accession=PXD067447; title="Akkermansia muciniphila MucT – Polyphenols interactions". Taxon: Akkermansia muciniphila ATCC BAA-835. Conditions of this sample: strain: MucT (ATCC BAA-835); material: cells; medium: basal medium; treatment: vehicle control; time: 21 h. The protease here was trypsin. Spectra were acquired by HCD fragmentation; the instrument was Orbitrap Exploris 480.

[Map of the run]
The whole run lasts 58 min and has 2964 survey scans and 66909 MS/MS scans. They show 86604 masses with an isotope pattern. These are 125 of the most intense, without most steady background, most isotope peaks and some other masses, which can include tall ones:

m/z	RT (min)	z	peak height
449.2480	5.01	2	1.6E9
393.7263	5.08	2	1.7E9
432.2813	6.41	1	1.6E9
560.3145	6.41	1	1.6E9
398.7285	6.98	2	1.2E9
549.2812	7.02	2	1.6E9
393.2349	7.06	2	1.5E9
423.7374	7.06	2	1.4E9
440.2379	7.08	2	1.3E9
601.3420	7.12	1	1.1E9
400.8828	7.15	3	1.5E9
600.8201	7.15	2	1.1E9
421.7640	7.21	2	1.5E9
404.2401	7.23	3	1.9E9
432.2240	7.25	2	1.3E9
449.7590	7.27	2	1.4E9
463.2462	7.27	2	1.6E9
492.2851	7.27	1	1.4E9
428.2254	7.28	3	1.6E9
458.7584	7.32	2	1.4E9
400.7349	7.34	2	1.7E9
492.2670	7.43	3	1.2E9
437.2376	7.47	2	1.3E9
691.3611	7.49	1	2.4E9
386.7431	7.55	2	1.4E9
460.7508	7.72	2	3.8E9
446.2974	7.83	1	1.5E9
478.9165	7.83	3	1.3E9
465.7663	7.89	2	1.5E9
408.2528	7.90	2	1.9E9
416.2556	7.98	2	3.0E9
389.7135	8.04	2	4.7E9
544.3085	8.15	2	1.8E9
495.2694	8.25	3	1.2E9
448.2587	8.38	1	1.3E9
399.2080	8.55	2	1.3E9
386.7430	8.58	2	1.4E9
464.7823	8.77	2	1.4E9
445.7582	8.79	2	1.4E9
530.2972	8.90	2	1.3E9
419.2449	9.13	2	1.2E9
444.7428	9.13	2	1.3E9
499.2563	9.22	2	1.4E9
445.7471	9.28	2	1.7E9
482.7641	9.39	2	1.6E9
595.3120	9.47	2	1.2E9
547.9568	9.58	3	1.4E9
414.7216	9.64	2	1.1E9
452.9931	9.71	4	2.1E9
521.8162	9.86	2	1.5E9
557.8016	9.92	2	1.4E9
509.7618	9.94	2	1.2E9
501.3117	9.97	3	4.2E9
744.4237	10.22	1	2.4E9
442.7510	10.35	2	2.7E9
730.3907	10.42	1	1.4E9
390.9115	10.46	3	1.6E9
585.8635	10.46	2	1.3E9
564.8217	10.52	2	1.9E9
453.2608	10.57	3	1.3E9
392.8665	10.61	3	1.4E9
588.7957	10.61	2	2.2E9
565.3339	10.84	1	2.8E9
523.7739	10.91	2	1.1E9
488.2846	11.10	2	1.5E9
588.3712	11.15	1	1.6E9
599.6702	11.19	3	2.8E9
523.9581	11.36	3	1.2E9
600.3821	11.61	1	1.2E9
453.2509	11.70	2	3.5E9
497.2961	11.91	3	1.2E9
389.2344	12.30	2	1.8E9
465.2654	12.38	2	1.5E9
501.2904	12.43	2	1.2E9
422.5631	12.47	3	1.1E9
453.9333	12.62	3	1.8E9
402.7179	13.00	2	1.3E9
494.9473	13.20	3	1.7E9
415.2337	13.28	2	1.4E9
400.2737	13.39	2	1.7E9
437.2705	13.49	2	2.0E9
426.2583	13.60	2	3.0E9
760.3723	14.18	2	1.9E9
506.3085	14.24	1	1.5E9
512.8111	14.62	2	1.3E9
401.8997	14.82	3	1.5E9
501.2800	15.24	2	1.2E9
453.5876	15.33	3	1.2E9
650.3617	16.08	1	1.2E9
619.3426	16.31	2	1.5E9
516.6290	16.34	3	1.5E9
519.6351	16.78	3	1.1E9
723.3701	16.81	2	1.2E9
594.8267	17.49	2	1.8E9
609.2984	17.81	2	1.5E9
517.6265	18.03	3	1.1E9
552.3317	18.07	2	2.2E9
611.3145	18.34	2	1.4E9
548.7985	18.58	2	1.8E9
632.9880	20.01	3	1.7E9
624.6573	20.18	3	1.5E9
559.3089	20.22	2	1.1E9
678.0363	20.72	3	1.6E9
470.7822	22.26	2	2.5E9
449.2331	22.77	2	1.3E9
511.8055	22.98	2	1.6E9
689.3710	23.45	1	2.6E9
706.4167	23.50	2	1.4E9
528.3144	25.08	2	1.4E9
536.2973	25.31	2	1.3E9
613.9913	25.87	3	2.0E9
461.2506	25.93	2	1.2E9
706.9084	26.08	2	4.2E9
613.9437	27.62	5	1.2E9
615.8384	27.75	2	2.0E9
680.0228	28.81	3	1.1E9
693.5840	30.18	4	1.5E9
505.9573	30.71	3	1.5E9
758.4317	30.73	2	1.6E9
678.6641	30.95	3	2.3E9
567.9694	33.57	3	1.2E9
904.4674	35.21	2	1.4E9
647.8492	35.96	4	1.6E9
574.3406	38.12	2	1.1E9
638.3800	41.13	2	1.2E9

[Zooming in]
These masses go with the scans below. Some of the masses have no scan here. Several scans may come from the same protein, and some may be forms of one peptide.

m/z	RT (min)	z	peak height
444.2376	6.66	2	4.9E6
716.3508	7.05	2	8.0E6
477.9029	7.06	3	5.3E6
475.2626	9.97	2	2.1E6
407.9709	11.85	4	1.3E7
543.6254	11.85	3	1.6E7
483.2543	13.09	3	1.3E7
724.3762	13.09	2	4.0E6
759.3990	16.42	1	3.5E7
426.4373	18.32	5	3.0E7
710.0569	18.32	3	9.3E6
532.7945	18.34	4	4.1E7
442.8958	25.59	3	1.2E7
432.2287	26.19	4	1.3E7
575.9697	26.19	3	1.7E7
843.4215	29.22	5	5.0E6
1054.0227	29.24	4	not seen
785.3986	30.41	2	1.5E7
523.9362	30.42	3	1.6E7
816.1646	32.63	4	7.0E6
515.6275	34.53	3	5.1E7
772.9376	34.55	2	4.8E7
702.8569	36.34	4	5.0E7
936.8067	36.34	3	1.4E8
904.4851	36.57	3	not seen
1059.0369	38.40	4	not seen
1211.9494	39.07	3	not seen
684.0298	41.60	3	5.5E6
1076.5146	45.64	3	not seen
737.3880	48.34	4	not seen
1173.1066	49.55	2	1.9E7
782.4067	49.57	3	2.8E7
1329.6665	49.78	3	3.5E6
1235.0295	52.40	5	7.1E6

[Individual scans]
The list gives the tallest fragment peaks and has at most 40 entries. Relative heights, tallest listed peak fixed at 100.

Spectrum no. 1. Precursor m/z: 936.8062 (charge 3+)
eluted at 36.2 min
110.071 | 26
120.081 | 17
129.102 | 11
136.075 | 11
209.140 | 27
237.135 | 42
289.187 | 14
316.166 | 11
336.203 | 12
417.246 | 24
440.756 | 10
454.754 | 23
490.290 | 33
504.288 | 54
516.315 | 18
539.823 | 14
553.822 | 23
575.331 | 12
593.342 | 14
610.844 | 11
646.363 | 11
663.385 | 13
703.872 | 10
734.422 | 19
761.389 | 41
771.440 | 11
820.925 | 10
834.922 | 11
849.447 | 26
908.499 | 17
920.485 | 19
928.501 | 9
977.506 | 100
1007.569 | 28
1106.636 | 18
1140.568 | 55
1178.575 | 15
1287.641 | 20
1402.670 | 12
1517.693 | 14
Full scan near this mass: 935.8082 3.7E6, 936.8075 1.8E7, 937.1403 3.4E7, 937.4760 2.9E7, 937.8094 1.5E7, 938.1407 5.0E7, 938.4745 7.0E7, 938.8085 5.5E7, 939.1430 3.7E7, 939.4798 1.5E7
Assigned peaks: 110.07 (immonium H), 120.08 (immonium F), 129.10 (y1-H2O), 136.08 (immonium Y), 209.14 (a2), 237.14 (b2), 289.19 (y3), 316.17 (int PFA), 336.20 (b3), 417.25 (y4), 454.75 (b8 2+), 504.29 (b9 2+), 516.32 (y5), 553.82 (b10 2+), 575.33 (b5-H2O), 593.34 (b5), 610.84 (b11 2+), 646.36 (b12 2+), 663.39 (y6), 703.87 (b13 2+), 734.42 (y7), 761.39 (b14 2+), 834.92 (b15 2+), 849.45 (y8), 908.50 (b8), 920.49 (y9), 977.51 (y10), 1007.57 (b9), 1106.64 (b10), 1140.57 (y11), 1287.64 (y12), 1402.67 (y13), 1517.69 (y14)
Best candidate: HVVKEPFAVVNADDFYGADAFVQAAK
Conf.: 0.99
Alternatives: none close
Protein: Nucleotidyltransferase (CXU09_07540, A0A2N8IJL4)

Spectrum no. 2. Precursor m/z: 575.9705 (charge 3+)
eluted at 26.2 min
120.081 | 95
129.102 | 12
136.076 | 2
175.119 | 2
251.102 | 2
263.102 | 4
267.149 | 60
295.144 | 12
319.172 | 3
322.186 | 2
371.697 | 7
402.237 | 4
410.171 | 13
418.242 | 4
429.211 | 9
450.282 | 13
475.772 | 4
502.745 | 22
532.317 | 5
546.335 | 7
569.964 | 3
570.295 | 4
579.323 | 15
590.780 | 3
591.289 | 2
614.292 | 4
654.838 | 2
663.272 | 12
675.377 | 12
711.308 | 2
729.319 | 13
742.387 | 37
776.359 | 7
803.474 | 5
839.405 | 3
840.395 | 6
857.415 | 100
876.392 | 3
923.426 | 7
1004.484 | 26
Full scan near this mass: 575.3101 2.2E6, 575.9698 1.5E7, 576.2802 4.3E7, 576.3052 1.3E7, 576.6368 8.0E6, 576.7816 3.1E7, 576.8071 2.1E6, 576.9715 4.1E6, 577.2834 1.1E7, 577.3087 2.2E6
Assigned peaks: 120.08 (immonium F), 175.12 (y1), 319.17 (y3), 402.24 (y7 2+), 418.24 (y4), 475.77 (y8 2+), 532.32 (y9 2+), 546.34 (y5), 569.96 (prec-H2O 3+), 570.30 (prec-NH3 3+), 590.78 (b9 2+), 654.84 (b10 2+), 663.27 (b5), 675.38 (y6), 776.36 (b6), 803.47 (y7), 923.43 (b7)
Best candidate: RDFEDIFKEKVGSR
Conf.: 0.99
Alternatives: none close
Protein: Nucleotidyltransferase (CXU09_07540, A0A2N8IJL4)
Likely also present: FFDYEFRK, charge 2, m/z 576.28; its peaks: 295.14 (b2), 410.17 (b3), 450.28 (y3), 579.32 (y4), 742.39 (y5), 857.42 (y6), 1004.48 (y7)

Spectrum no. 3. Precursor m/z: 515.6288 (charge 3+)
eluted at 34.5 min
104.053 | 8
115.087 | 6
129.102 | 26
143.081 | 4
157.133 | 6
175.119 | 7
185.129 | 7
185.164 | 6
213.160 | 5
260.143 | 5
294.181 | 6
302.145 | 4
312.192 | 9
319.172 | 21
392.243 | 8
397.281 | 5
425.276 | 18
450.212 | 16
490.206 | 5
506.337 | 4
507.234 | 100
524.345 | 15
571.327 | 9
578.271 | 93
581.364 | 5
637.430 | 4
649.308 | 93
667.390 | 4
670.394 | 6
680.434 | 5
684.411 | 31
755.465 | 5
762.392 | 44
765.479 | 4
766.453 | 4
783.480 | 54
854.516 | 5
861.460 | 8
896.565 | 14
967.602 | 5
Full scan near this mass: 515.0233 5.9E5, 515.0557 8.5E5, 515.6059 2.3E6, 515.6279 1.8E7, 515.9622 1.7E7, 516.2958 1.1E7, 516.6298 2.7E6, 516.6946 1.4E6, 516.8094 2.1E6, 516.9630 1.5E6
Assigned peaks: 104.05 (immonium M), 115.09 (int AA-CO), 143.08 (int AA), 157.13 (int LA-CO), 175.12 (y1), 185.13 (int LA), 185.16 (int LV-CO), 213.16 (int LV), 260.14 (b2), 294.18 (int PTL-H2O), 302.15 (y3-NH3), 312.19 (int PTL), 319.17 (y3), 392.24 (b7 2+), 397.28 (int LVLA), 425.28 (int PTLL), 450.21 (y4), 490.21 (y5-NH3), 507.23 (y5), 524.35 (int PTLLV), 571.33 (b5), 578.27 (y6), 637.43 (int PTLLVL), 649.31 (y7), 667.39 (b6-NH3), 684.41 (b6), 762.39 (y8), 766.45 (b7-NH3), 783.48 (b7), 861.46 (y9), 896.57 (b8), 967.60 (b9)
Best candidate: MKPTLLVLAAGMGSR
Conf.: 0.95
Alternatives: none close
Protein: Nucleotidyltransferase (CXU09_07540, A0A2N8IJL4)

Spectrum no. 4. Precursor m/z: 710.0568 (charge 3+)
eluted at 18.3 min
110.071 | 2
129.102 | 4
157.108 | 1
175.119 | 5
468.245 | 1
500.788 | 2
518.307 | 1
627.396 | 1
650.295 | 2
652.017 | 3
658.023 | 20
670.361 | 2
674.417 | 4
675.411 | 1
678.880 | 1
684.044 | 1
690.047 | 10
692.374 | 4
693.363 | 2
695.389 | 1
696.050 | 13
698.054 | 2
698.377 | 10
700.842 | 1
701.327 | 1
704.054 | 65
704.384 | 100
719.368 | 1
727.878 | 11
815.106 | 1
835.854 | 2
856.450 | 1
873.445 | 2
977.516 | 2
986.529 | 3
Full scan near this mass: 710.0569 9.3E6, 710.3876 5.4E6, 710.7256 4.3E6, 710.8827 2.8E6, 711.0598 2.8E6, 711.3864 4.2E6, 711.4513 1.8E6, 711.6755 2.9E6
Assigned peaks: 157.11 (y1-H2O), 175.12 (y1), 500.79 (b8 2+), 518.31 (y4), 670.36 (b11 2+), 674.42 (y5), 704.05 (prec-H2O 3+), 704.38 (prec-NH3 3+), 719.37 (b12-NH3 2+), 727.88 (b12 2+), 856.45 (y14 2+), 977.52 (b16 2+)
Best candidate: FLREQGLRPQNDRVMLR
Conf.: 0.90
Alternatives: none close
Protein: DUF7088 domain-containing protein (Amuc_0005, B2UL63)

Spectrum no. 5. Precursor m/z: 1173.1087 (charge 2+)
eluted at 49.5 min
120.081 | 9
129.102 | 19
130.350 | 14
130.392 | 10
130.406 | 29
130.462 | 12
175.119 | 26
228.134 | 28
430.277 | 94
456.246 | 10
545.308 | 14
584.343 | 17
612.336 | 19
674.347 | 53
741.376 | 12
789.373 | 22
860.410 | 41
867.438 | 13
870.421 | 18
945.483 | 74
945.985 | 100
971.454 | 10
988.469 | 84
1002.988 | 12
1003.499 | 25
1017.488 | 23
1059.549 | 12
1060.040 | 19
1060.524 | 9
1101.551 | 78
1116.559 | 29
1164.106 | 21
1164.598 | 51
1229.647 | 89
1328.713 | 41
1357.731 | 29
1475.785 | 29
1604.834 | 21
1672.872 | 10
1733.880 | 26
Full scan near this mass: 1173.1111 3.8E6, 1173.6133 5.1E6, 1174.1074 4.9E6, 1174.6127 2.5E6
Assigned peaks: 120.08 (immonium F), 175.12 (y1), 228.13 (b3), 430.28 (y4), 456.25 (b5), 545.31 (y5), 584.34 (a7), 612.34 (b7), 674.35 (y6), 741.38 (b8), 789.37 (y7), 860.41 (y8), 867.44 (y15 2+), 870.42 (b9), 945.48 (y17 2+), 945.99 (y17 2+ isotope), 988.47 (y9), 1002.99 (y18 2+), 1003.50 (y18 2+ isotope), 1017.49 (b10), 1101.55 (y10), 1116.56 (b11), 1164.11 (prec-H2O 2+), 1164.60 (prec-NH3 2+), 1229.65 (y11), 1328.71 (y12), 1357.73 (b13), 1475.79 (y13), 1604.83 (y14), 1733.88 (y15)
Best candidate: GGLLDGVEEFVKIQADEDGVVR
Conf.: 0.99
Alternatives: none close
Protein: Nucleotidyltransferase (CXU09_07540, A0A2N8IJL4)

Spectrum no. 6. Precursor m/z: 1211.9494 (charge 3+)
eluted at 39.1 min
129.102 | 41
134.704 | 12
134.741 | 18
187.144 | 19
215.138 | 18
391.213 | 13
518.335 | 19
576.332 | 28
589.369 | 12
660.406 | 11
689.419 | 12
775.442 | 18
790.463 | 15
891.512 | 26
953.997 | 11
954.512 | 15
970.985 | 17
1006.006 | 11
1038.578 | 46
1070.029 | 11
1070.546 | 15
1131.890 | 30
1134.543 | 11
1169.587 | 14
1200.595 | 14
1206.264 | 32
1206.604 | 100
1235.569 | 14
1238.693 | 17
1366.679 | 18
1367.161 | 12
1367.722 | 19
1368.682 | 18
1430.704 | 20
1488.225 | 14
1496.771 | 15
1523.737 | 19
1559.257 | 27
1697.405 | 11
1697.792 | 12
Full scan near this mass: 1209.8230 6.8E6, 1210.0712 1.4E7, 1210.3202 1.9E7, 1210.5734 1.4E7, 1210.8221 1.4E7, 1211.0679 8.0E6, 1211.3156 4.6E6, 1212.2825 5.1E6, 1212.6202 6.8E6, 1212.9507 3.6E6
Assigned peaks: 391.21 (y3), 518.34 (b4), 576.33 (y5), 589.37 (b5), 660.41 (b6), 689.42 (y6), 775.44 (b7), 790.46 (y7), 891.51 (y8), 1038.58 (y9), 1070.55 (y19 2+), 1206.26 (prec-NH3 3+), 1206.60 (prec-NH3 3+ isotope), 1238.69 (y11), 1367.72 (y12), 1496.77 (y13)
Best candidate: KIYIAADKSNFNESLSNNQEESIFTTLGKICR
Conf.: 0.90
Alternatives: none close
Protein: DUF7088 domain-containing protein (Amuc_0005, B2UL63)

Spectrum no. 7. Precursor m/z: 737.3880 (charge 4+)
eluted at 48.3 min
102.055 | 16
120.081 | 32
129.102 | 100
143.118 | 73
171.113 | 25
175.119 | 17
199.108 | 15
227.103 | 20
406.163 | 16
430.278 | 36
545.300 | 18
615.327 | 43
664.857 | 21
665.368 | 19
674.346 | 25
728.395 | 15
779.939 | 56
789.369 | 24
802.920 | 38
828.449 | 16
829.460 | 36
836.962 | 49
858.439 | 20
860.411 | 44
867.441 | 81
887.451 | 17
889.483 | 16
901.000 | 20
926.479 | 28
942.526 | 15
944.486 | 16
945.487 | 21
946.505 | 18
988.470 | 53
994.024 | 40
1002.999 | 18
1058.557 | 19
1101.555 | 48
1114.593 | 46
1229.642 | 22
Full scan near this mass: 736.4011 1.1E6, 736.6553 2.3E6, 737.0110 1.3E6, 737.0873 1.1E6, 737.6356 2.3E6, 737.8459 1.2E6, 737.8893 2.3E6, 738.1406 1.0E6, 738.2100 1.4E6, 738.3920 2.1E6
Compared with scan 5, the neutral mass is about 601.32 Da heavier. Recurring here: scan 5's y7, y8, y9, y10, y11, y15 2+, y17 2+ and y18 2+. Moved by the same mass: that scan's b3 to 829.46 (b9 here).
Assigned peaks: 102.06 (immonium E), 120.08 (immonium F), 143.12 (a2), 171.11 (b2), 175.12 (y1), 406.16 (int EEF), 430.28 (y4), 545.30 (y5), 615.33 (y11 2+), 664.86 (y12 2+), 674.35 (y6), 789.37 (y7), 802.92 (y14 2+), 829.46 (b9), 858.44 (y15-H2O 2+), 860.41 (y8), 867.44 (y15 2+), 945.49 (y17 2+), 988.47 (y9), 1003.00 (y18 2+), 1101.56 (y10), 1114.59 (b12), 1229.64 (y11)
Best candidate: GICSIKGGLLDGVEEFVKIQADEDGVVR
Conf.: 0.99
Alternatives: none close
Protein: Nucleotidyltransferase (CXU09_07540, A0A2N8IJL4)

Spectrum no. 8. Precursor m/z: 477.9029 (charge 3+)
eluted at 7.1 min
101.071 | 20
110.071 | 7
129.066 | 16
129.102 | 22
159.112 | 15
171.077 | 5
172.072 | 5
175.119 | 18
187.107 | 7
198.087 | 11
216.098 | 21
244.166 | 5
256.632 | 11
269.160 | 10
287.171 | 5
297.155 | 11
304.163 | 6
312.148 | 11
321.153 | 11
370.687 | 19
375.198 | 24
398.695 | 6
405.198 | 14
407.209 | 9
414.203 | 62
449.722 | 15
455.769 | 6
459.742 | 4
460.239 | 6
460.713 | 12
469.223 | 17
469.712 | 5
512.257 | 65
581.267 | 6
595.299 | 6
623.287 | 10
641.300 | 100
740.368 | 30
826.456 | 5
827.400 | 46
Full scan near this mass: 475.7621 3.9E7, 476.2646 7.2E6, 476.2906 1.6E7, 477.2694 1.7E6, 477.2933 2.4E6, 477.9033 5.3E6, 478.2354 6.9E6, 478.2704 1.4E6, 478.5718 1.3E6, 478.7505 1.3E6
Assigned peaks: 101.07 (immonium Q), 172.07 (b2), 175.12 (y1), 459.74 (y8 2+), 595.30 (y11 2+)
Best candidate: GNAGDVNQNKTTGR
Conf.: 0.90
Alternatives: none close
Protein: DUF7088 domain-containing protein (Amuc_0005, B2UL63)
Likely also present: GASVEHAER, charge 2, m/z 478.23; its peaks: 129.07 (b2), 216.10 (b3), 304.16 (y2), 375.20 (y3), 512.26 (y4), 581.27 (b6), 641.30 (y5), 740.37 (y6), 827.40 (y7)

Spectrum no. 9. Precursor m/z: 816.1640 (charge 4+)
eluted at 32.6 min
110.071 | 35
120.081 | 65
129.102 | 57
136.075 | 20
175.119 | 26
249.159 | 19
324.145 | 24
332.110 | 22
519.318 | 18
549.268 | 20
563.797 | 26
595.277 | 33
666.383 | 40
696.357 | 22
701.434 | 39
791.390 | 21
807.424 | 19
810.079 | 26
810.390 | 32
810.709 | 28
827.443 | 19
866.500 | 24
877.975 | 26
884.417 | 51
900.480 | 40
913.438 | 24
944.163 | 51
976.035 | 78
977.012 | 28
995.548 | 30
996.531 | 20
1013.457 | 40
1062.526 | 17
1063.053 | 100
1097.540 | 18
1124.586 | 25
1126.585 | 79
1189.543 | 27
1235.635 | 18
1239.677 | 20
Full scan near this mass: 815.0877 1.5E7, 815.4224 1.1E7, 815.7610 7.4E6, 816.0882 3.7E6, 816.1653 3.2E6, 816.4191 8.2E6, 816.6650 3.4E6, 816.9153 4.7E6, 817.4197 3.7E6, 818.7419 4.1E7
Compared with scan 6, the neutral mass is about 372.20 Da lighter. Moved by the same mass: scan 6's y8 to 519.32 (y5 here), y9 to 666.38 (y6 here), y11 to 866.50 (y8 here), y13 to 1124.59 (y10 here).
Assigned peaks: 120.08 (immonium F), 129.10 (y1-H2O), 136.08 (immonium Y), 519.32 (y5), 666.38 (y6), 791.39 (b14 2+), 866.50 (y8), 995.55 (y9), 1124.59 (y10), 1235.64 (y11-NH3)
Best candidate: KIYIAADKSNFNESLSNNQEESIFTTLGK
Conf.: 0.60
Alternatives: none close
Protein: DUF7088 domain-containing protein (Amuc_0005, B2UL63), if the peptide is right

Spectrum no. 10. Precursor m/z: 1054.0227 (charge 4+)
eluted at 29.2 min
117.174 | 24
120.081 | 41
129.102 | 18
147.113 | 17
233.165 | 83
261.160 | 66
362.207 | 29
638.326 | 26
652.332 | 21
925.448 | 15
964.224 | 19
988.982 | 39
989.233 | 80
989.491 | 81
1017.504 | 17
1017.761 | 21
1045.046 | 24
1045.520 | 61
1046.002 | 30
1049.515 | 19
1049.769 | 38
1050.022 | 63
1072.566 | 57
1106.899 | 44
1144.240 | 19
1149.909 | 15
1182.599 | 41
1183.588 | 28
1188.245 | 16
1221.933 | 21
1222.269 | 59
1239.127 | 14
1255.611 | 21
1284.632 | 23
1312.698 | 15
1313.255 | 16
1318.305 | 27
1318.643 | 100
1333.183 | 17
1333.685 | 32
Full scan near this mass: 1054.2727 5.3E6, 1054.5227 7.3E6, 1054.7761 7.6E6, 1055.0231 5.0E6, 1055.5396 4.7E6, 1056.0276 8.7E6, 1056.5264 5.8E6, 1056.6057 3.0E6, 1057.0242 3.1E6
Assigned peaks: 120.08 (immonium F), 129.10 (y1-H2O), 147.11 (y1), 233.17 (a2), 261.16 (b2), 362.21 (b3), 638.33 (y12 2+), 925.45 (b17 2+), 988.98 (y37 4+), 989.23 (y37 4+ isotope), 989.49 (y37 4+ 2nd isotope), 1049.52 (prec-H2O 4+), 1049.77 (prec-NH3 4+), 1050.02 (prec-NH3 4+ isotope), 1072.57 (y20 2+), 1106.90 (y31 3+), 1149.91 (y32 3+), 1182.60 (y22 2+), 1188.25 (y33 3+), 1221.93 (y34 3+), 1222.27 (y34 3+ isotope), 1239.13 (y23 2+), 1255.61 (y35 3+), 1284.63 (y36 3+), 1318.31 (y37 3+), 1318.64 (b37 3+), 1333.18 (y25 2+), 1333.69 (y25 2+ isotope)
Best candidate: FLTSTTDEPGKAHYGMIGYPLKNTLSDNGDVNRGICSIK
Conf.: 0.90
Alternatives: none close
Protein: Nucleotidyltransferase (CXU09_07540, A0A2N8IJL4)

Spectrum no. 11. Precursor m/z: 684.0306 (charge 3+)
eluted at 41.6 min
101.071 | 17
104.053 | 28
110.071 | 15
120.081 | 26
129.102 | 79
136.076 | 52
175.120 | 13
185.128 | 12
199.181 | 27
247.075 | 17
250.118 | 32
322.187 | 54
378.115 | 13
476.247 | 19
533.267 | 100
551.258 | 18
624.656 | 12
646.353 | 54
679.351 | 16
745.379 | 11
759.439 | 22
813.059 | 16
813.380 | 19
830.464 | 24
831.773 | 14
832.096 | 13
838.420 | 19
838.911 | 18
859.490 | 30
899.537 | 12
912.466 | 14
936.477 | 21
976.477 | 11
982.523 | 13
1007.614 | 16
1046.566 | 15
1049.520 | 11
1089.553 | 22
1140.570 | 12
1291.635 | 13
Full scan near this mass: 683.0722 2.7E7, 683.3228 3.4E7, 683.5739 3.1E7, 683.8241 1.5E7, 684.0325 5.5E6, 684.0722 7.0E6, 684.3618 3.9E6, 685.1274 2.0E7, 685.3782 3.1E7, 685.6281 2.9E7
Assigned peaks: 104.05 (immonium M), 120.08 (immonium F), 129.10 (a2), 185.13 (int AL), 476.25 (y6), 533.27 (y7), 646.35 (y8), 759.44 (y9), 830.46 (y10), 976.48 (b10), 1089.55 (b11), 1291.64 (b13)
Best candidate: GVSFDVGKGELMALIGGSGAGK
Conf.: 0.90
Alternatives: none close
Protein: ABC transporter related (Amuc_0160, B2ULW0)

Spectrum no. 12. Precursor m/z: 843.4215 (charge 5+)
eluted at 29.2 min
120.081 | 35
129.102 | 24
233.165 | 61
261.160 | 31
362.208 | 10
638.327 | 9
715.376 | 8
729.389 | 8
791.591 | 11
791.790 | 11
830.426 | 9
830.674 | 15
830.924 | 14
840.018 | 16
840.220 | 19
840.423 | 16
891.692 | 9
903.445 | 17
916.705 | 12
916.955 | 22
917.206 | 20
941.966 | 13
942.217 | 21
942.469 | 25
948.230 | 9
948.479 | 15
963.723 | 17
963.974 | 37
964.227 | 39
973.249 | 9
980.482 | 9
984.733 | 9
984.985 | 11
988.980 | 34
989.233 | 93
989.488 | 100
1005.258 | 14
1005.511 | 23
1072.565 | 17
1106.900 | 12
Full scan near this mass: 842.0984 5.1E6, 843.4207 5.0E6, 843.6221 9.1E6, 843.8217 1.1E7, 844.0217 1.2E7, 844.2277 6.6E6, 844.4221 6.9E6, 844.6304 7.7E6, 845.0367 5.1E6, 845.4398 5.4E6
Same neutral mass as scan 10, in a different charge state and at about the same time. The peaks in common include that scan's b2, b3, y12 2+, y20 2+ and y31 3+.
Assigned peaks: 120.08 (immonium F), 129.10 (y1-H2O), 233.17 (a2), 261.16 (b2), 362.21 (b3), 638.33 (y12 2+), 715.38 (y20 3+), 840.02 (prec-NH3 5+), 840.22 (prec-NH3 5+ isotope), 840.42 (prec-NH3 5+ 2nd isotope), 903.45 (y17 2+), 1072.57 (y20 2+), 1106.90 (y31 3+)
Best candidate: FLTSTTDEPGKAHYGMIGYPLKNTLSDNGDVNRGICSIK
Conf.: 0.60
Alternatives: none close
Protein: Nucleotidyltransferase (CXU09_07540, A0A2N8IJL4), if the peptide is right

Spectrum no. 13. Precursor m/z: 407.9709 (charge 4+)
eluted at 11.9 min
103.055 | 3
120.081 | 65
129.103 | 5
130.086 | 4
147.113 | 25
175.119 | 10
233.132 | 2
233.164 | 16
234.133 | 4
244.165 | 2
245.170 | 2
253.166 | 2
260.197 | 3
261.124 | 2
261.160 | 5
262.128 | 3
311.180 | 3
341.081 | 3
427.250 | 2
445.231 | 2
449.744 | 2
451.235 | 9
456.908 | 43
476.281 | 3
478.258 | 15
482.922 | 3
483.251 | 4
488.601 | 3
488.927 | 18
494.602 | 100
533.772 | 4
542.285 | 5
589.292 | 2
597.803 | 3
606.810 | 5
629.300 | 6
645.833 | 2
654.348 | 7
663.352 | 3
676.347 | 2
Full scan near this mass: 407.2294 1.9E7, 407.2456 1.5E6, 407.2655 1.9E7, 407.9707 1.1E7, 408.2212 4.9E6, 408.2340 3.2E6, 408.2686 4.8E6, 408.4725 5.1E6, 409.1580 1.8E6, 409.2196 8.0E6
Assigned peaks: 120.08 (immonium F), 175.12 (y1), 233.16 (a2), 261.16 (b2), 449.74 (y7 2+), 456.91 (y11 3+), 478.26 (y8 2+), 494.60 (y12 3+), 533.77 (y9-NH3 2+), 542.29 (y9 2+), 597.80 (y10-H2O 2+), 606.81 (y10 2+), 629.30 (y5), 676.35 (y11-NH3 2+)
Best candidate: FLREQGLRPQNDR
Conf.: 0.99
Alternatives: none close
Protein: DUF7088 domain-containing protein (Amuc_0005, B2UL63)

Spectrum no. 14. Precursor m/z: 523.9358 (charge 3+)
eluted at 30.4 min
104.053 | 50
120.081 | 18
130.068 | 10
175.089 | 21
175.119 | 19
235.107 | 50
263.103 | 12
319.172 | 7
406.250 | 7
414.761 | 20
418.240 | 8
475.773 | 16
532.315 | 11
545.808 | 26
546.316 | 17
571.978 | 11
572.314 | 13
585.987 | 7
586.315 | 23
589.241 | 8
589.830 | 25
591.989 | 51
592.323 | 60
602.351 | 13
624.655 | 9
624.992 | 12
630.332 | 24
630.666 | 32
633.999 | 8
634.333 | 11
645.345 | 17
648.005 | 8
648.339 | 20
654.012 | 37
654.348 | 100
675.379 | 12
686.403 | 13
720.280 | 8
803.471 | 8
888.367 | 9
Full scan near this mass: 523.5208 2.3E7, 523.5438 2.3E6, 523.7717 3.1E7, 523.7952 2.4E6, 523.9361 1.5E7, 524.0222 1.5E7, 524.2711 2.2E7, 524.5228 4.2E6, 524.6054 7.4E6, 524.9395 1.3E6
Compared with scan 2, the neutral mass is about 156.10 Da lighter. The peaks in common include scan 2's y1, y3, y4, y6, y7, y8 2+ and y9 2+.
Assigned peaks: 120.08 (immonium F), 175.12 (y1), 235.11 (a2), 263.10 (b2), 319.17 (y3), 418.24 (y4), 475.77 (y8 2+), 532.32 (y9 2+), 589.83 (y10 2+), 645.35 (y11-H2O 2+), 654.35 (y11 2+), 675.38 (y6), 803.47 (y7)
Best candidate: DFEDIFKEKVGSR
Conf.: 0.99
Alternatives: none close
Protein: Nucleotidyltransferase (CXU09_07540, A0A2N8IJL4)

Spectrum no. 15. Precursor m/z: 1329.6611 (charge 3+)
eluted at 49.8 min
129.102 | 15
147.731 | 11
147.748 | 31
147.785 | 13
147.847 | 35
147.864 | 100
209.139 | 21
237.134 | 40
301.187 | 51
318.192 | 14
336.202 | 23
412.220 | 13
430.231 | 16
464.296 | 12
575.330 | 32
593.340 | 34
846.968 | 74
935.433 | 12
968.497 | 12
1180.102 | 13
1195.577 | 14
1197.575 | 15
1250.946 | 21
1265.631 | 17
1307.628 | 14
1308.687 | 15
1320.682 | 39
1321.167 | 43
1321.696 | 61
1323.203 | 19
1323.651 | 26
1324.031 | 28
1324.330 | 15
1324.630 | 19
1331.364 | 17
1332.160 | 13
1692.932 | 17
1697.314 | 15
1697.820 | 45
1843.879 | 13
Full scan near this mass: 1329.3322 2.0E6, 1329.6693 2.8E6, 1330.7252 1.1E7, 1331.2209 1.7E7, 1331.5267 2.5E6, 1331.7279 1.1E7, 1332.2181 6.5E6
Assigned peaks: 129.10 (y1-H2O), 209.14 (a2), 237.13 (b2), 301.19 (y3), 318.19 (b3-H2O), 336.20 (b3), 412.22 (y4-H2O), 430.23 (y4), 464.30 (b4), 575.33 (b5-H2O), 593.34 (b5), 935.43 (y9), 1195.58 (y11), 1323.65 (prec-NH3 3+), 1332.16 (b25 2+), 1697.31 (y32 2+), 1697.82 (y32 2+ isotope)
Best candidate: HVVKEPFAVVN(+0.98)ADDFYGADAFVQAAKFLTSTTDEPGK via the M+1 peak
Conf.: 0.50
Alternatives: HVVKEPFAVVNADDFYGADAFVQAAKFLTSTTDEPGK via the M+2 peak (0.25); HVVKEPFAVVNADDFYGADAFVQ(+0.98)AAKFLTSTTDEPGK via the M+1 peak (0.15)
The 1 Da shift has two readings: isotope or deamidation.
Protein: Nucleotidyltransferase (CXU09_07540, A0A2N8IJL4)

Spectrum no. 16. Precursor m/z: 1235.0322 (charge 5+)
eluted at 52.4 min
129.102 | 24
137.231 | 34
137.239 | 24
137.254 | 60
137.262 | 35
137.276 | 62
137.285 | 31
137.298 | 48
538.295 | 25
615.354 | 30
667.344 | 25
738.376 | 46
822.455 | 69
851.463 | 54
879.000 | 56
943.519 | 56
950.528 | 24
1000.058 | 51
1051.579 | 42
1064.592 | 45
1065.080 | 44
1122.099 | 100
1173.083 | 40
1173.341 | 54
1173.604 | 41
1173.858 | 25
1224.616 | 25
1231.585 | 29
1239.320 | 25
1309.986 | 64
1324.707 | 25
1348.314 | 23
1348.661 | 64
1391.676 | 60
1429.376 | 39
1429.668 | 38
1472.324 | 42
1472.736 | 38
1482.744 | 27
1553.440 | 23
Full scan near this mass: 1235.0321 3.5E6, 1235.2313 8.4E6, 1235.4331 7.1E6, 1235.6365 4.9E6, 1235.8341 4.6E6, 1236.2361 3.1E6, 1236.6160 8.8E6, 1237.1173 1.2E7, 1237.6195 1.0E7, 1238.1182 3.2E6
Assigned peaks: -
Best candidate: unassigned

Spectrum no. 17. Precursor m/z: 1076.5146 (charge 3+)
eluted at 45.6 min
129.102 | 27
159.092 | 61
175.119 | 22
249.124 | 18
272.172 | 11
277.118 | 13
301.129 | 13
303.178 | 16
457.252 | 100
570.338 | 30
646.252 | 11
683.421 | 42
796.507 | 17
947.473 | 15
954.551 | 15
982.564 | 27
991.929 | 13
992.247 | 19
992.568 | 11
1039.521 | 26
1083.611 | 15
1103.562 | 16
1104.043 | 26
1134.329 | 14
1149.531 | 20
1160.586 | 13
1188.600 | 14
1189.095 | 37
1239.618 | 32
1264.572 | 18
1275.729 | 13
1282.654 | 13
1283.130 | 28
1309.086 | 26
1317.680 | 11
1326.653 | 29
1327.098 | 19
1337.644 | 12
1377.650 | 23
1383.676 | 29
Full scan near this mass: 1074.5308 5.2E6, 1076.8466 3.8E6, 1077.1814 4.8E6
Assigned peaks: 159.09 (immonium W), 175.12 (y1), 249.12 (a2), 277.12 (b2), 646.25 (b5-H2O), 947.47 (y8), 1149.53 (y10), 1188.60 (y22 2+), 1189.10 (y22 2+ isotope), 1264.57 (y11), 1282.65 (y24 2+), 1377.65 (y12)
Best candidate: EFWNSSTGLEGESISLILDSDNAAMEQKR
Conf.: 0.90
Alternatives: none close
Protein: DUF7088 domain-containing protein (Amuc_0005, B2UL63)

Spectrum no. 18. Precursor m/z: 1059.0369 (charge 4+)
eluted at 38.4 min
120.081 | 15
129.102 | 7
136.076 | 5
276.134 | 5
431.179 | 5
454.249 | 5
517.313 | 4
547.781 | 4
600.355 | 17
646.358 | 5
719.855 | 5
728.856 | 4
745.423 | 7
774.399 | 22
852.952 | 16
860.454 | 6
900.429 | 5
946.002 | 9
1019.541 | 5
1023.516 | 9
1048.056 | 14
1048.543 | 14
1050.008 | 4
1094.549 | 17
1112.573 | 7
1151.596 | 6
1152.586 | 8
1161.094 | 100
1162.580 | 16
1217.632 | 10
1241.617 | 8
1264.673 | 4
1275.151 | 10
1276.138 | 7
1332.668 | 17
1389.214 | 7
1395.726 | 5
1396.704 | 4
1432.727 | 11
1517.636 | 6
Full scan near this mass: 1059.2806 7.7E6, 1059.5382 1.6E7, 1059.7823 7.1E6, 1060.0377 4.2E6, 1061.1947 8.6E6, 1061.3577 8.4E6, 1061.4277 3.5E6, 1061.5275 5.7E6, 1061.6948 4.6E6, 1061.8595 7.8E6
Assigned peaks: 120.08 (immonium F), 136.08 (immonium Y), 276.13 (b3), 431.18 (int SLDD), 517.31 (b5), 547.78 (b10 2+), 646.36 (b6), 719.86 (b13-H2O 2+), 728.86 (b13 2+), 745.42 (b7), 774.40 (y21 3+), 852.95 (y15 2+), 860.45 (b8), 900.43 (b16 2+), 946.00 (y17 2+), 1019.54 (y18 2+), 1023.52 (b9), 1048.06 (y19 2+), 1094.55 (b10), 1112.57 (y20 2+), 1152.59 (y21-NH3 2+), 1161.09 (y21 2+), 1217.63 (y22 2+), 1241.62 (b11), 1275.15 (y23 2+), 1332.67 (y24 2+), 1389.21 (y25 2+), 1432.73 (y26 2+)
Best candidate: FAGKIEVDYAFQSLDDLPEGFSVPEGREKPWGTAHALR
Conf.: 0.99
Alternatives: none close
Protein: Nucleotidyltransferase (CXU09_07540, A0A2N8IJL4)

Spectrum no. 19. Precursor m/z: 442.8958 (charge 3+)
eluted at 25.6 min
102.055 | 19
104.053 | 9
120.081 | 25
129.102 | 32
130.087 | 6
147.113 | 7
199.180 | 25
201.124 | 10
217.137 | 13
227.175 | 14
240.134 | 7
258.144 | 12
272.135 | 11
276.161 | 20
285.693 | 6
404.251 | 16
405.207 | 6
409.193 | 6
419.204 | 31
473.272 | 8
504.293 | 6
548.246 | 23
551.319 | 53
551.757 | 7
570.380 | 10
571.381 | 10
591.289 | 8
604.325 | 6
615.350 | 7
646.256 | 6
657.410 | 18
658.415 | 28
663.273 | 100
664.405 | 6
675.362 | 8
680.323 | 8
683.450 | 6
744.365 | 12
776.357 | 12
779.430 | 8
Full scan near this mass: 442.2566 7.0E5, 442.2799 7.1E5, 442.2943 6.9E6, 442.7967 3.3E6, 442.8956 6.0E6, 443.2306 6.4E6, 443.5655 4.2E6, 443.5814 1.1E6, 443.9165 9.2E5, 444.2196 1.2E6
Relative to scan 2, this peptide measures about 399.22 Da lighter. The peaks in common include that scan's b5 and b6. Shifted by that mass, divided by the ion's charge: scan 2's y5 to 147.11 (y1 here), y7 to 404.25 (y3 here), y8 2+ to 276.16 (y4 2+ here).
Assigned peaks: 102.06 (immonium E), 120.08 (immonium F), 129.10 (y1-H2O), 130.09 (y1-NH3), 147.11 (y1), 258.14 (y2-H2O), 272.14 (b2), 276.16 (y4 2+), 404.25 (y3), 419.20 (b3), 548.25 (b4), 551.32 (y4), 663.27 (b5), 664.41 (y5), 776.36 (b6), 779.43 (y6)
Best candidate: RDFEDIFKEK
Conf.: 0.99
Alternatives: none close
Protein: Nucleotidyltransferase (CXU09_07540, A0A2N8IJL4)

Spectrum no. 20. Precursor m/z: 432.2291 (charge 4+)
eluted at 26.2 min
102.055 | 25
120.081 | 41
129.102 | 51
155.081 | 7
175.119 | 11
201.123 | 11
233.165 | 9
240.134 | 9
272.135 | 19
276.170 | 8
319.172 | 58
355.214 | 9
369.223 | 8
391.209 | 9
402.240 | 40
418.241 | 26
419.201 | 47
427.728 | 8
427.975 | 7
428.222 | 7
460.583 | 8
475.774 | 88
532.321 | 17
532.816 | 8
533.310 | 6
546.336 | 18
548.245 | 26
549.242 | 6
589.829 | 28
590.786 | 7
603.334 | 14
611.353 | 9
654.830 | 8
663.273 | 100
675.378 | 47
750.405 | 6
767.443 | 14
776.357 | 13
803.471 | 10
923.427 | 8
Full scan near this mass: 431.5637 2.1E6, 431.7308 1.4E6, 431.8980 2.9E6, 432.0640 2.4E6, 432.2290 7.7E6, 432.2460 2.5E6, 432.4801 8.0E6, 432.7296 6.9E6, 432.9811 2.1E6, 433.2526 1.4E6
The same neutral mass as scan 2, in a different charge state and at about the same time. Recurring here: scan 2's y3, y4, y5, y6, y7, y7 2+, y8 2+ and y9 2+.
Assigned peaks: 102.06 (immonium E), 120.08 (immonium F), 175.12 (y1), 272.14 (b2), 276.17 (int FK), 319.17 (y3), 355.21 (y9 3+), 391.21 (a3), 402.24 (y7 2+), 418.24 (y4), 419.20 (b3), 427.73 (prec-H2O 4+), 427.98 (prec-NH3 4+), 428.22 (prec-NH3 4+ isotope), 475.77 (y8 2+), 532.32 (y9 2+), 533.31 (int FKEK), 546.34 (y5), 548.25 (b4), 589.83 (y10 2+), 590.79 (b9 2+), 654.83 (b10 2+), 663.27 (b5), 675.38 (y6), 776.36 (b6), 803.47 (y7), 923.43 (b7)
Best candidate: RDFEDIFKEKVGSR
Conf.: 0.99
Alternatives: none close
Protein: Nucleotidyltransferase (CXU09_07540, A0A2N8IJL4)

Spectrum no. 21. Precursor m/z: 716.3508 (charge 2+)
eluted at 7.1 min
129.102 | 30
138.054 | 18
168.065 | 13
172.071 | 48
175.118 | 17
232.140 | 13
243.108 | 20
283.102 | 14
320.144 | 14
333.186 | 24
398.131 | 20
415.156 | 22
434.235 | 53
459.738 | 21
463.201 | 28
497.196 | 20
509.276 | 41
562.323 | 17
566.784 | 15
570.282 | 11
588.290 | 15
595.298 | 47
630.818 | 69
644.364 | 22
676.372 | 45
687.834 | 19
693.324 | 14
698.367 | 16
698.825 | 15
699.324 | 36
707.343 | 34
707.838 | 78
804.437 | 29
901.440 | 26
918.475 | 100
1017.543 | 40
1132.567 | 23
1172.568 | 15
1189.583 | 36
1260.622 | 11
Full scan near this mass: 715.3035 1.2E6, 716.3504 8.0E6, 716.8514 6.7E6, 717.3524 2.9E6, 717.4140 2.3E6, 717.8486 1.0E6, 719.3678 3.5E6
Same neutral mass as scan 8, in a different charge state and at about the same time. Recurring here: that scan's b2, y1, y8 2+ and y11 2+.
Assigned peaks: 172.07 (b2), 175.12 (y1), 232.14 (y2), 243.11 (b3), 283.10 (b4-NH3), 333.19 (y3), 398.13 (b5-NH3), 415.16 (b5), 434.24 (y4), 459.74 (y8 2+), 497.20 (b6-NH3), 509.28 (y9 2+), 562.32 (y5), 566.78 (y10 2+), 595.30 (y11 2+), 630.82 (y12 2+), 676.37 (y6), 687.83 (y13 2+), 707.34 (prec-H2O 2+), 707.84 (prec-NH3 2+), 804.44 (y7), 901.44 (y8-NH3), 918.48 (y8), 1017.54 (y9), 1132.57 (y10), 1172.57 (y11-NH3), 1189.58 (y11), 1260.62 (y12)
Best candidate: GNAGDVNQNKTTGR
Conf.: 0.99
Alternatives: none close
Protein: DUF7088 domain-containing protein (Amuc_0005, B2UL63)

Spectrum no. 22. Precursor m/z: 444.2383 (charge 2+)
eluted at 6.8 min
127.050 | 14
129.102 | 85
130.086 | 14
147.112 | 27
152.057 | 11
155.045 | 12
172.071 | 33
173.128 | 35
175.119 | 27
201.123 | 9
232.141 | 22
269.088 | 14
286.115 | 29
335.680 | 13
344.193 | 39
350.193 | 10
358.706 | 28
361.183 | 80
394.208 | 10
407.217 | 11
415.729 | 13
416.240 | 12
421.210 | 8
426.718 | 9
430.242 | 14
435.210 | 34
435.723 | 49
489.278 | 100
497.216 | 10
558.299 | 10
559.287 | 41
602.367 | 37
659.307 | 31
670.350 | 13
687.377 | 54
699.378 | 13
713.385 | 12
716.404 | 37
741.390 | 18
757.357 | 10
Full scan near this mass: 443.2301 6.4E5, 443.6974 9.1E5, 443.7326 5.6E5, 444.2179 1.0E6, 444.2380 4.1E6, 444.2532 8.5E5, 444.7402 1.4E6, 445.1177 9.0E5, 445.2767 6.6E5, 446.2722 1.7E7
Assigned peaks: 155.05 (b2-NH3), 172.07 (b2), 175.12 (y1), 269.09 (b3-NH3), 286.12 (b3), 350.19 (y6-NH3 2+), 358.71 (y6 2+), 361.18 (y3), 407.22 (y7-NH3 2+), 415.73 (y7 2+), 435.72 (prec-NH3 2+), 489.28 (y4), 602.37 (y5), 699.38 (y6-NH3), 716.40 (y6)
Best candidate: GNNLKGER
Conf.: 0.99
Alternatives: none close
Protein: Nucleotidyltransferase (CXU09_07540, A0A2N8IJL4)
Likely also present: TVKEASPR, charge 2, m/z 444.25; its peaks: 201.12 (b2), 430.24 (y4), 559.29 (y5), 687.38 (y6), 713.39 (b7)

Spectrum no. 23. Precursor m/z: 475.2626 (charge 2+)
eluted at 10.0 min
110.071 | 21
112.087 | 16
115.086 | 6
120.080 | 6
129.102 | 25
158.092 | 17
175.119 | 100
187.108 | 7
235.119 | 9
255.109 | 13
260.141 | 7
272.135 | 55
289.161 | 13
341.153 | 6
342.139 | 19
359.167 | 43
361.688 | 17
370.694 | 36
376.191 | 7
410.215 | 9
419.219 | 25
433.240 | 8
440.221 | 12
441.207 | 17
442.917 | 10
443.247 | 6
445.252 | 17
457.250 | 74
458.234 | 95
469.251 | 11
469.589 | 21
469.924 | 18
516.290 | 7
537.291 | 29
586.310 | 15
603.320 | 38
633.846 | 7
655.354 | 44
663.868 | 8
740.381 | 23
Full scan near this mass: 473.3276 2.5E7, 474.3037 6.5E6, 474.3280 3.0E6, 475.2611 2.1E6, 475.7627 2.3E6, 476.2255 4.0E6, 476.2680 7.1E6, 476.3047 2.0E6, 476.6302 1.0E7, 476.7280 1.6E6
Assigned peaks: -
Best candidate: unassigned

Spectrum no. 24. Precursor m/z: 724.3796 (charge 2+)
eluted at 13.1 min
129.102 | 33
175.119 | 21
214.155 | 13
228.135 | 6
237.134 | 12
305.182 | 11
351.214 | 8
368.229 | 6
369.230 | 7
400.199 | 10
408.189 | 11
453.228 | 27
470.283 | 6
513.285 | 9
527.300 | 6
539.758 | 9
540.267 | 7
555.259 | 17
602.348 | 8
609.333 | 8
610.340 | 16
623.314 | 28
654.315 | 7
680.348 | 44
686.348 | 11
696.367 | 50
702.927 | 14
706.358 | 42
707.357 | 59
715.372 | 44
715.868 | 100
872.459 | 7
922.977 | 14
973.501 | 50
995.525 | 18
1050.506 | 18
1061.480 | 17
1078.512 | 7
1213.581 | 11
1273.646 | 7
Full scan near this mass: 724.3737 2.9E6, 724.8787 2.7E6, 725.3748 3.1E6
Assigned peaks: 175.12 (y1), 214.16 (a2), 453.23 (y3), 539.76 (y8 2+), 715.37 (prec-H2O 2+), 715.87 (prec-NH3 2+), 995.53 (b8), 1061.48 (y8-NH3), 1078.51 (y8), 1273.65 (b10)
Best candidate: QIKPEQRDFMR
Conf.: 0.90
Alternatives: none close
Protein: DUF7088 domain-containing protein (Amuc_0005, B2UL63)

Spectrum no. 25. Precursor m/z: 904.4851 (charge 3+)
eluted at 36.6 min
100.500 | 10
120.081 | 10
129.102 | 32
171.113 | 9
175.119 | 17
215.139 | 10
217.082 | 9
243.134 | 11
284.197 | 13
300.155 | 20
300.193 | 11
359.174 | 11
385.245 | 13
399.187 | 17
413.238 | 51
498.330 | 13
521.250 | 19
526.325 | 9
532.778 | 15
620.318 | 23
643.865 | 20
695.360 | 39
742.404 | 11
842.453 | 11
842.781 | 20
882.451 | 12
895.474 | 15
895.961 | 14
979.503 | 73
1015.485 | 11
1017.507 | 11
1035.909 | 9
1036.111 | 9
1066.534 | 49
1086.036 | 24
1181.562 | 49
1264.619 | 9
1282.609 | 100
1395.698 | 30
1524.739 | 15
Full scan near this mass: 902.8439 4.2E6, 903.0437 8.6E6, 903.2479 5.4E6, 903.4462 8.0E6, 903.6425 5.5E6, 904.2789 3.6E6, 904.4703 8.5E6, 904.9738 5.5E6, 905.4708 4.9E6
Assigned peaks: 175.12 (y1), 243.13 (y4-H2O 2+), 300.19 (b3), 532.78 (y9 2+), 695.36 (y12 2+), 1017.51 (y18 2+), 1086.04 (y19 2+)
Best candidate: SVILKHLDGLMDPLDGYVEIDGRR
Conf.: 0.90
Alternatives: none close
Protein: ABC transporter related (Amuc_0160, B2ULW0)
Likely also present: IGIEITDSPYVVTNMR, charge 2, m/z 904.47; its peaks: 171.11 (b2), 284.20 (b3), 413.24 (b4), 521.25 (y4), 526.33 (b5), 620.32 (y5), 742.40 (b7), 882.45 (y7), 979.50 (y8), 1066.53 (y9), 1181.56 (y10), 1282.61 (y11), 1395.70 (y12), 1524.74 (y13)

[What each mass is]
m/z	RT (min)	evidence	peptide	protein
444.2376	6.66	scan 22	GNNLKGER	Nucleotidyltransferase (A0A2N8IJL4)
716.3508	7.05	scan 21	GNAGDVNQNKTTGR	DUF7088 domain-containing protein (B2UL63)
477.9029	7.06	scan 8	GNAGDVNQNKTTGR	DUF7088 domain-containing protein (B2UL63)
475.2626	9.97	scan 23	no label	-
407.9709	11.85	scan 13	FLREQGLRPQNDR	DUF7088 domain-containing protein (B2UL63)
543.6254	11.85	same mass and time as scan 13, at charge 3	FLREQGLRPQNDR	DUF7088 domain-containing protein (B2UL63)
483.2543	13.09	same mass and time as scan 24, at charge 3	QIKPEQRDFMR	DUF7088 domain-containing protein (B2UL63)
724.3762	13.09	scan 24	QIKPEQRDFMR	DUF7088 domain-containing protein (B2UL63)
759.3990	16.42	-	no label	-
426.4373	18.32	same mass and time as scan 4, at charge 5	FLREQGLRPQNDRVMLR	DUF7088 domain-containing protein (B2UL63)
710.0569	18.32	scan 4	FLREQGLRPQNDRVMLR	DUF7088 domain-containing protein (B2UL63)
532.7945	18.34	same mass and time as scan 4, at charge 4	FLREQGLRPQNDRVMLR	DUF7088 domain-containing protein (B2UL63)
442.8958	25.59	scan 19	RDFEDIFKEK	Nucleotidyltransferase (A0A2N8IJL4)
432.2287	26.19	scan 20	RDFEDIFKEKVGSR	Nucleotidyltransferase (A0A2N8IJL4)
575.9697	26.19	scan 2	RDFEDIFKEKVGSR	Nucleotidyltransferase (A0A2N8IJL4)
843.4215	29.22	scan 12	FLTSTTDEPGKAHYGMIGYPLKNTLSDNGDVNRGICSIK (uncertain)	Nucleotidyltransferase (A0A2N8IJL4), if the peptide is right
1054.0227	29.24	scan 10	FLTSTTDEPGKAHYGMIGYPLKNTLSDNGDVNRGICSIK	Nucleotidyltransferase (A0A2N8IJL4)
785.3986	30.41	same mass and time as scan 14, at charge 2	DFEDIFKEKVGSR	Nucleotidyltransferase (A0A2N8IJL4)
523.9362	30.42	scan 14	DFEDIFKEKVGSR	Nucleotidyltransferase (A0A2N8IJL4)
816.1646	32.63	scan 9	KIYIAADKSNFNESLSNNQEESIFTTLGK (uncertain)	DUF7088 domain-containing protein (B2UL63), if the peptide is right
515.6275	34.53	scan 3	MKPTLLVLAAGMGSR	Nucleotidyltransferase (A0A2N8IJL4)
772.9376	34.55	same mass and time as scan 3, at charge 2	MKPTLLVLAAGMGSR	Nucleotidyltransferase (A0A2N8IJL4)
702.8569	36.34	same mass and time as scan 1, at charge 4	HVVKEPFAVVNADDFYGADAFVQAAK	Nucleotidyltransferase (A0A2N8IJL4)
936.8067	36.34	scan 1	HVVKEPFAVVNADDFYGADAFVQAAK	Nucleotidyltransferase (A0A2N8IJL4)
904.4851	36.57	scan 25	SVILKHLDGLMDPLDGYVEIDGRR	ABC transporter related (B2ULW0)
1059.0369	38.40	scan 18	FAGKIEVDYAFQSLDDLPEGFSVPEGREKPWGTAHALR	Nucleotidyltransferase (A0A2N8IJL4)
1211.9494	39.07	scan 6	KIYIAADKSNFNESLSNNQEESIFTTLGKICR	DUF7088 domain-containing protein (B2UL63)
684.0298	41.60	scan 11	GVSFDVGKGELMALIGGSGAGK	ABC transporter related (B2ULW0)
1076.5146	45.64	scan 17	EFWNSSTGLEGESISLILDSDNAAMEQKR	DUF7088 domain-containing protein (B2UL63)
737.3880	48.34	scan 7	GICSIKGGLLDGVEEFVKIQADEDGVVR	Nucleotidyltransferase (A0A2N8IJL4)
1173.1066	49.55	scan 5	GGLLDGVEEFVKIQADEDGVVR	Nucleotidyltransferase (A0A2N8IJL4)
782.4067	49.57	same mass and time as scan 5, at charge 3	GGLLDGVEEFVKIQADEDGVVR	Nucleotidyltransferase (A0A2N8IJL4)
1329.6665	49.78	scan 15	HVVKEPFAVVN(+0.98)ADDFYGADAFVQAAKFLTSTTDEPGK via the M+1 peak (uncertain)	Nucleotidyltransferase (A0A2N8IJL4)
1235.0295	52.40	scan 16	no label	-

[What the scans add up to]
- Scans 1, 2, 3, 5, 7, 10, 14, 15, 18, 19, 20 and 22: 11 peptides of Nucleotidyltransferase (CXU09_07540, A0A2N8IJL4). These scans cover residues 1-15, 54-105 and 109-203 of its 302 residues. Scan 12 may belong here too.
- Scans 4, 6, 8, 13, 17, 21 and 24: 6 peptides of DUF7088 domain-containing protein (Amuc_0005, B2UL63). These scans cover residues 214-245, 314-330, 353-381, 426-439 and 453-463 of its 523 residues. Scan 9 may belong here too.
- Scans 11 and 25: 2 peptides of ABC transporter related (Amuc_0160, B2ULW0). These scans cover residues 22-67 of its 272 residues.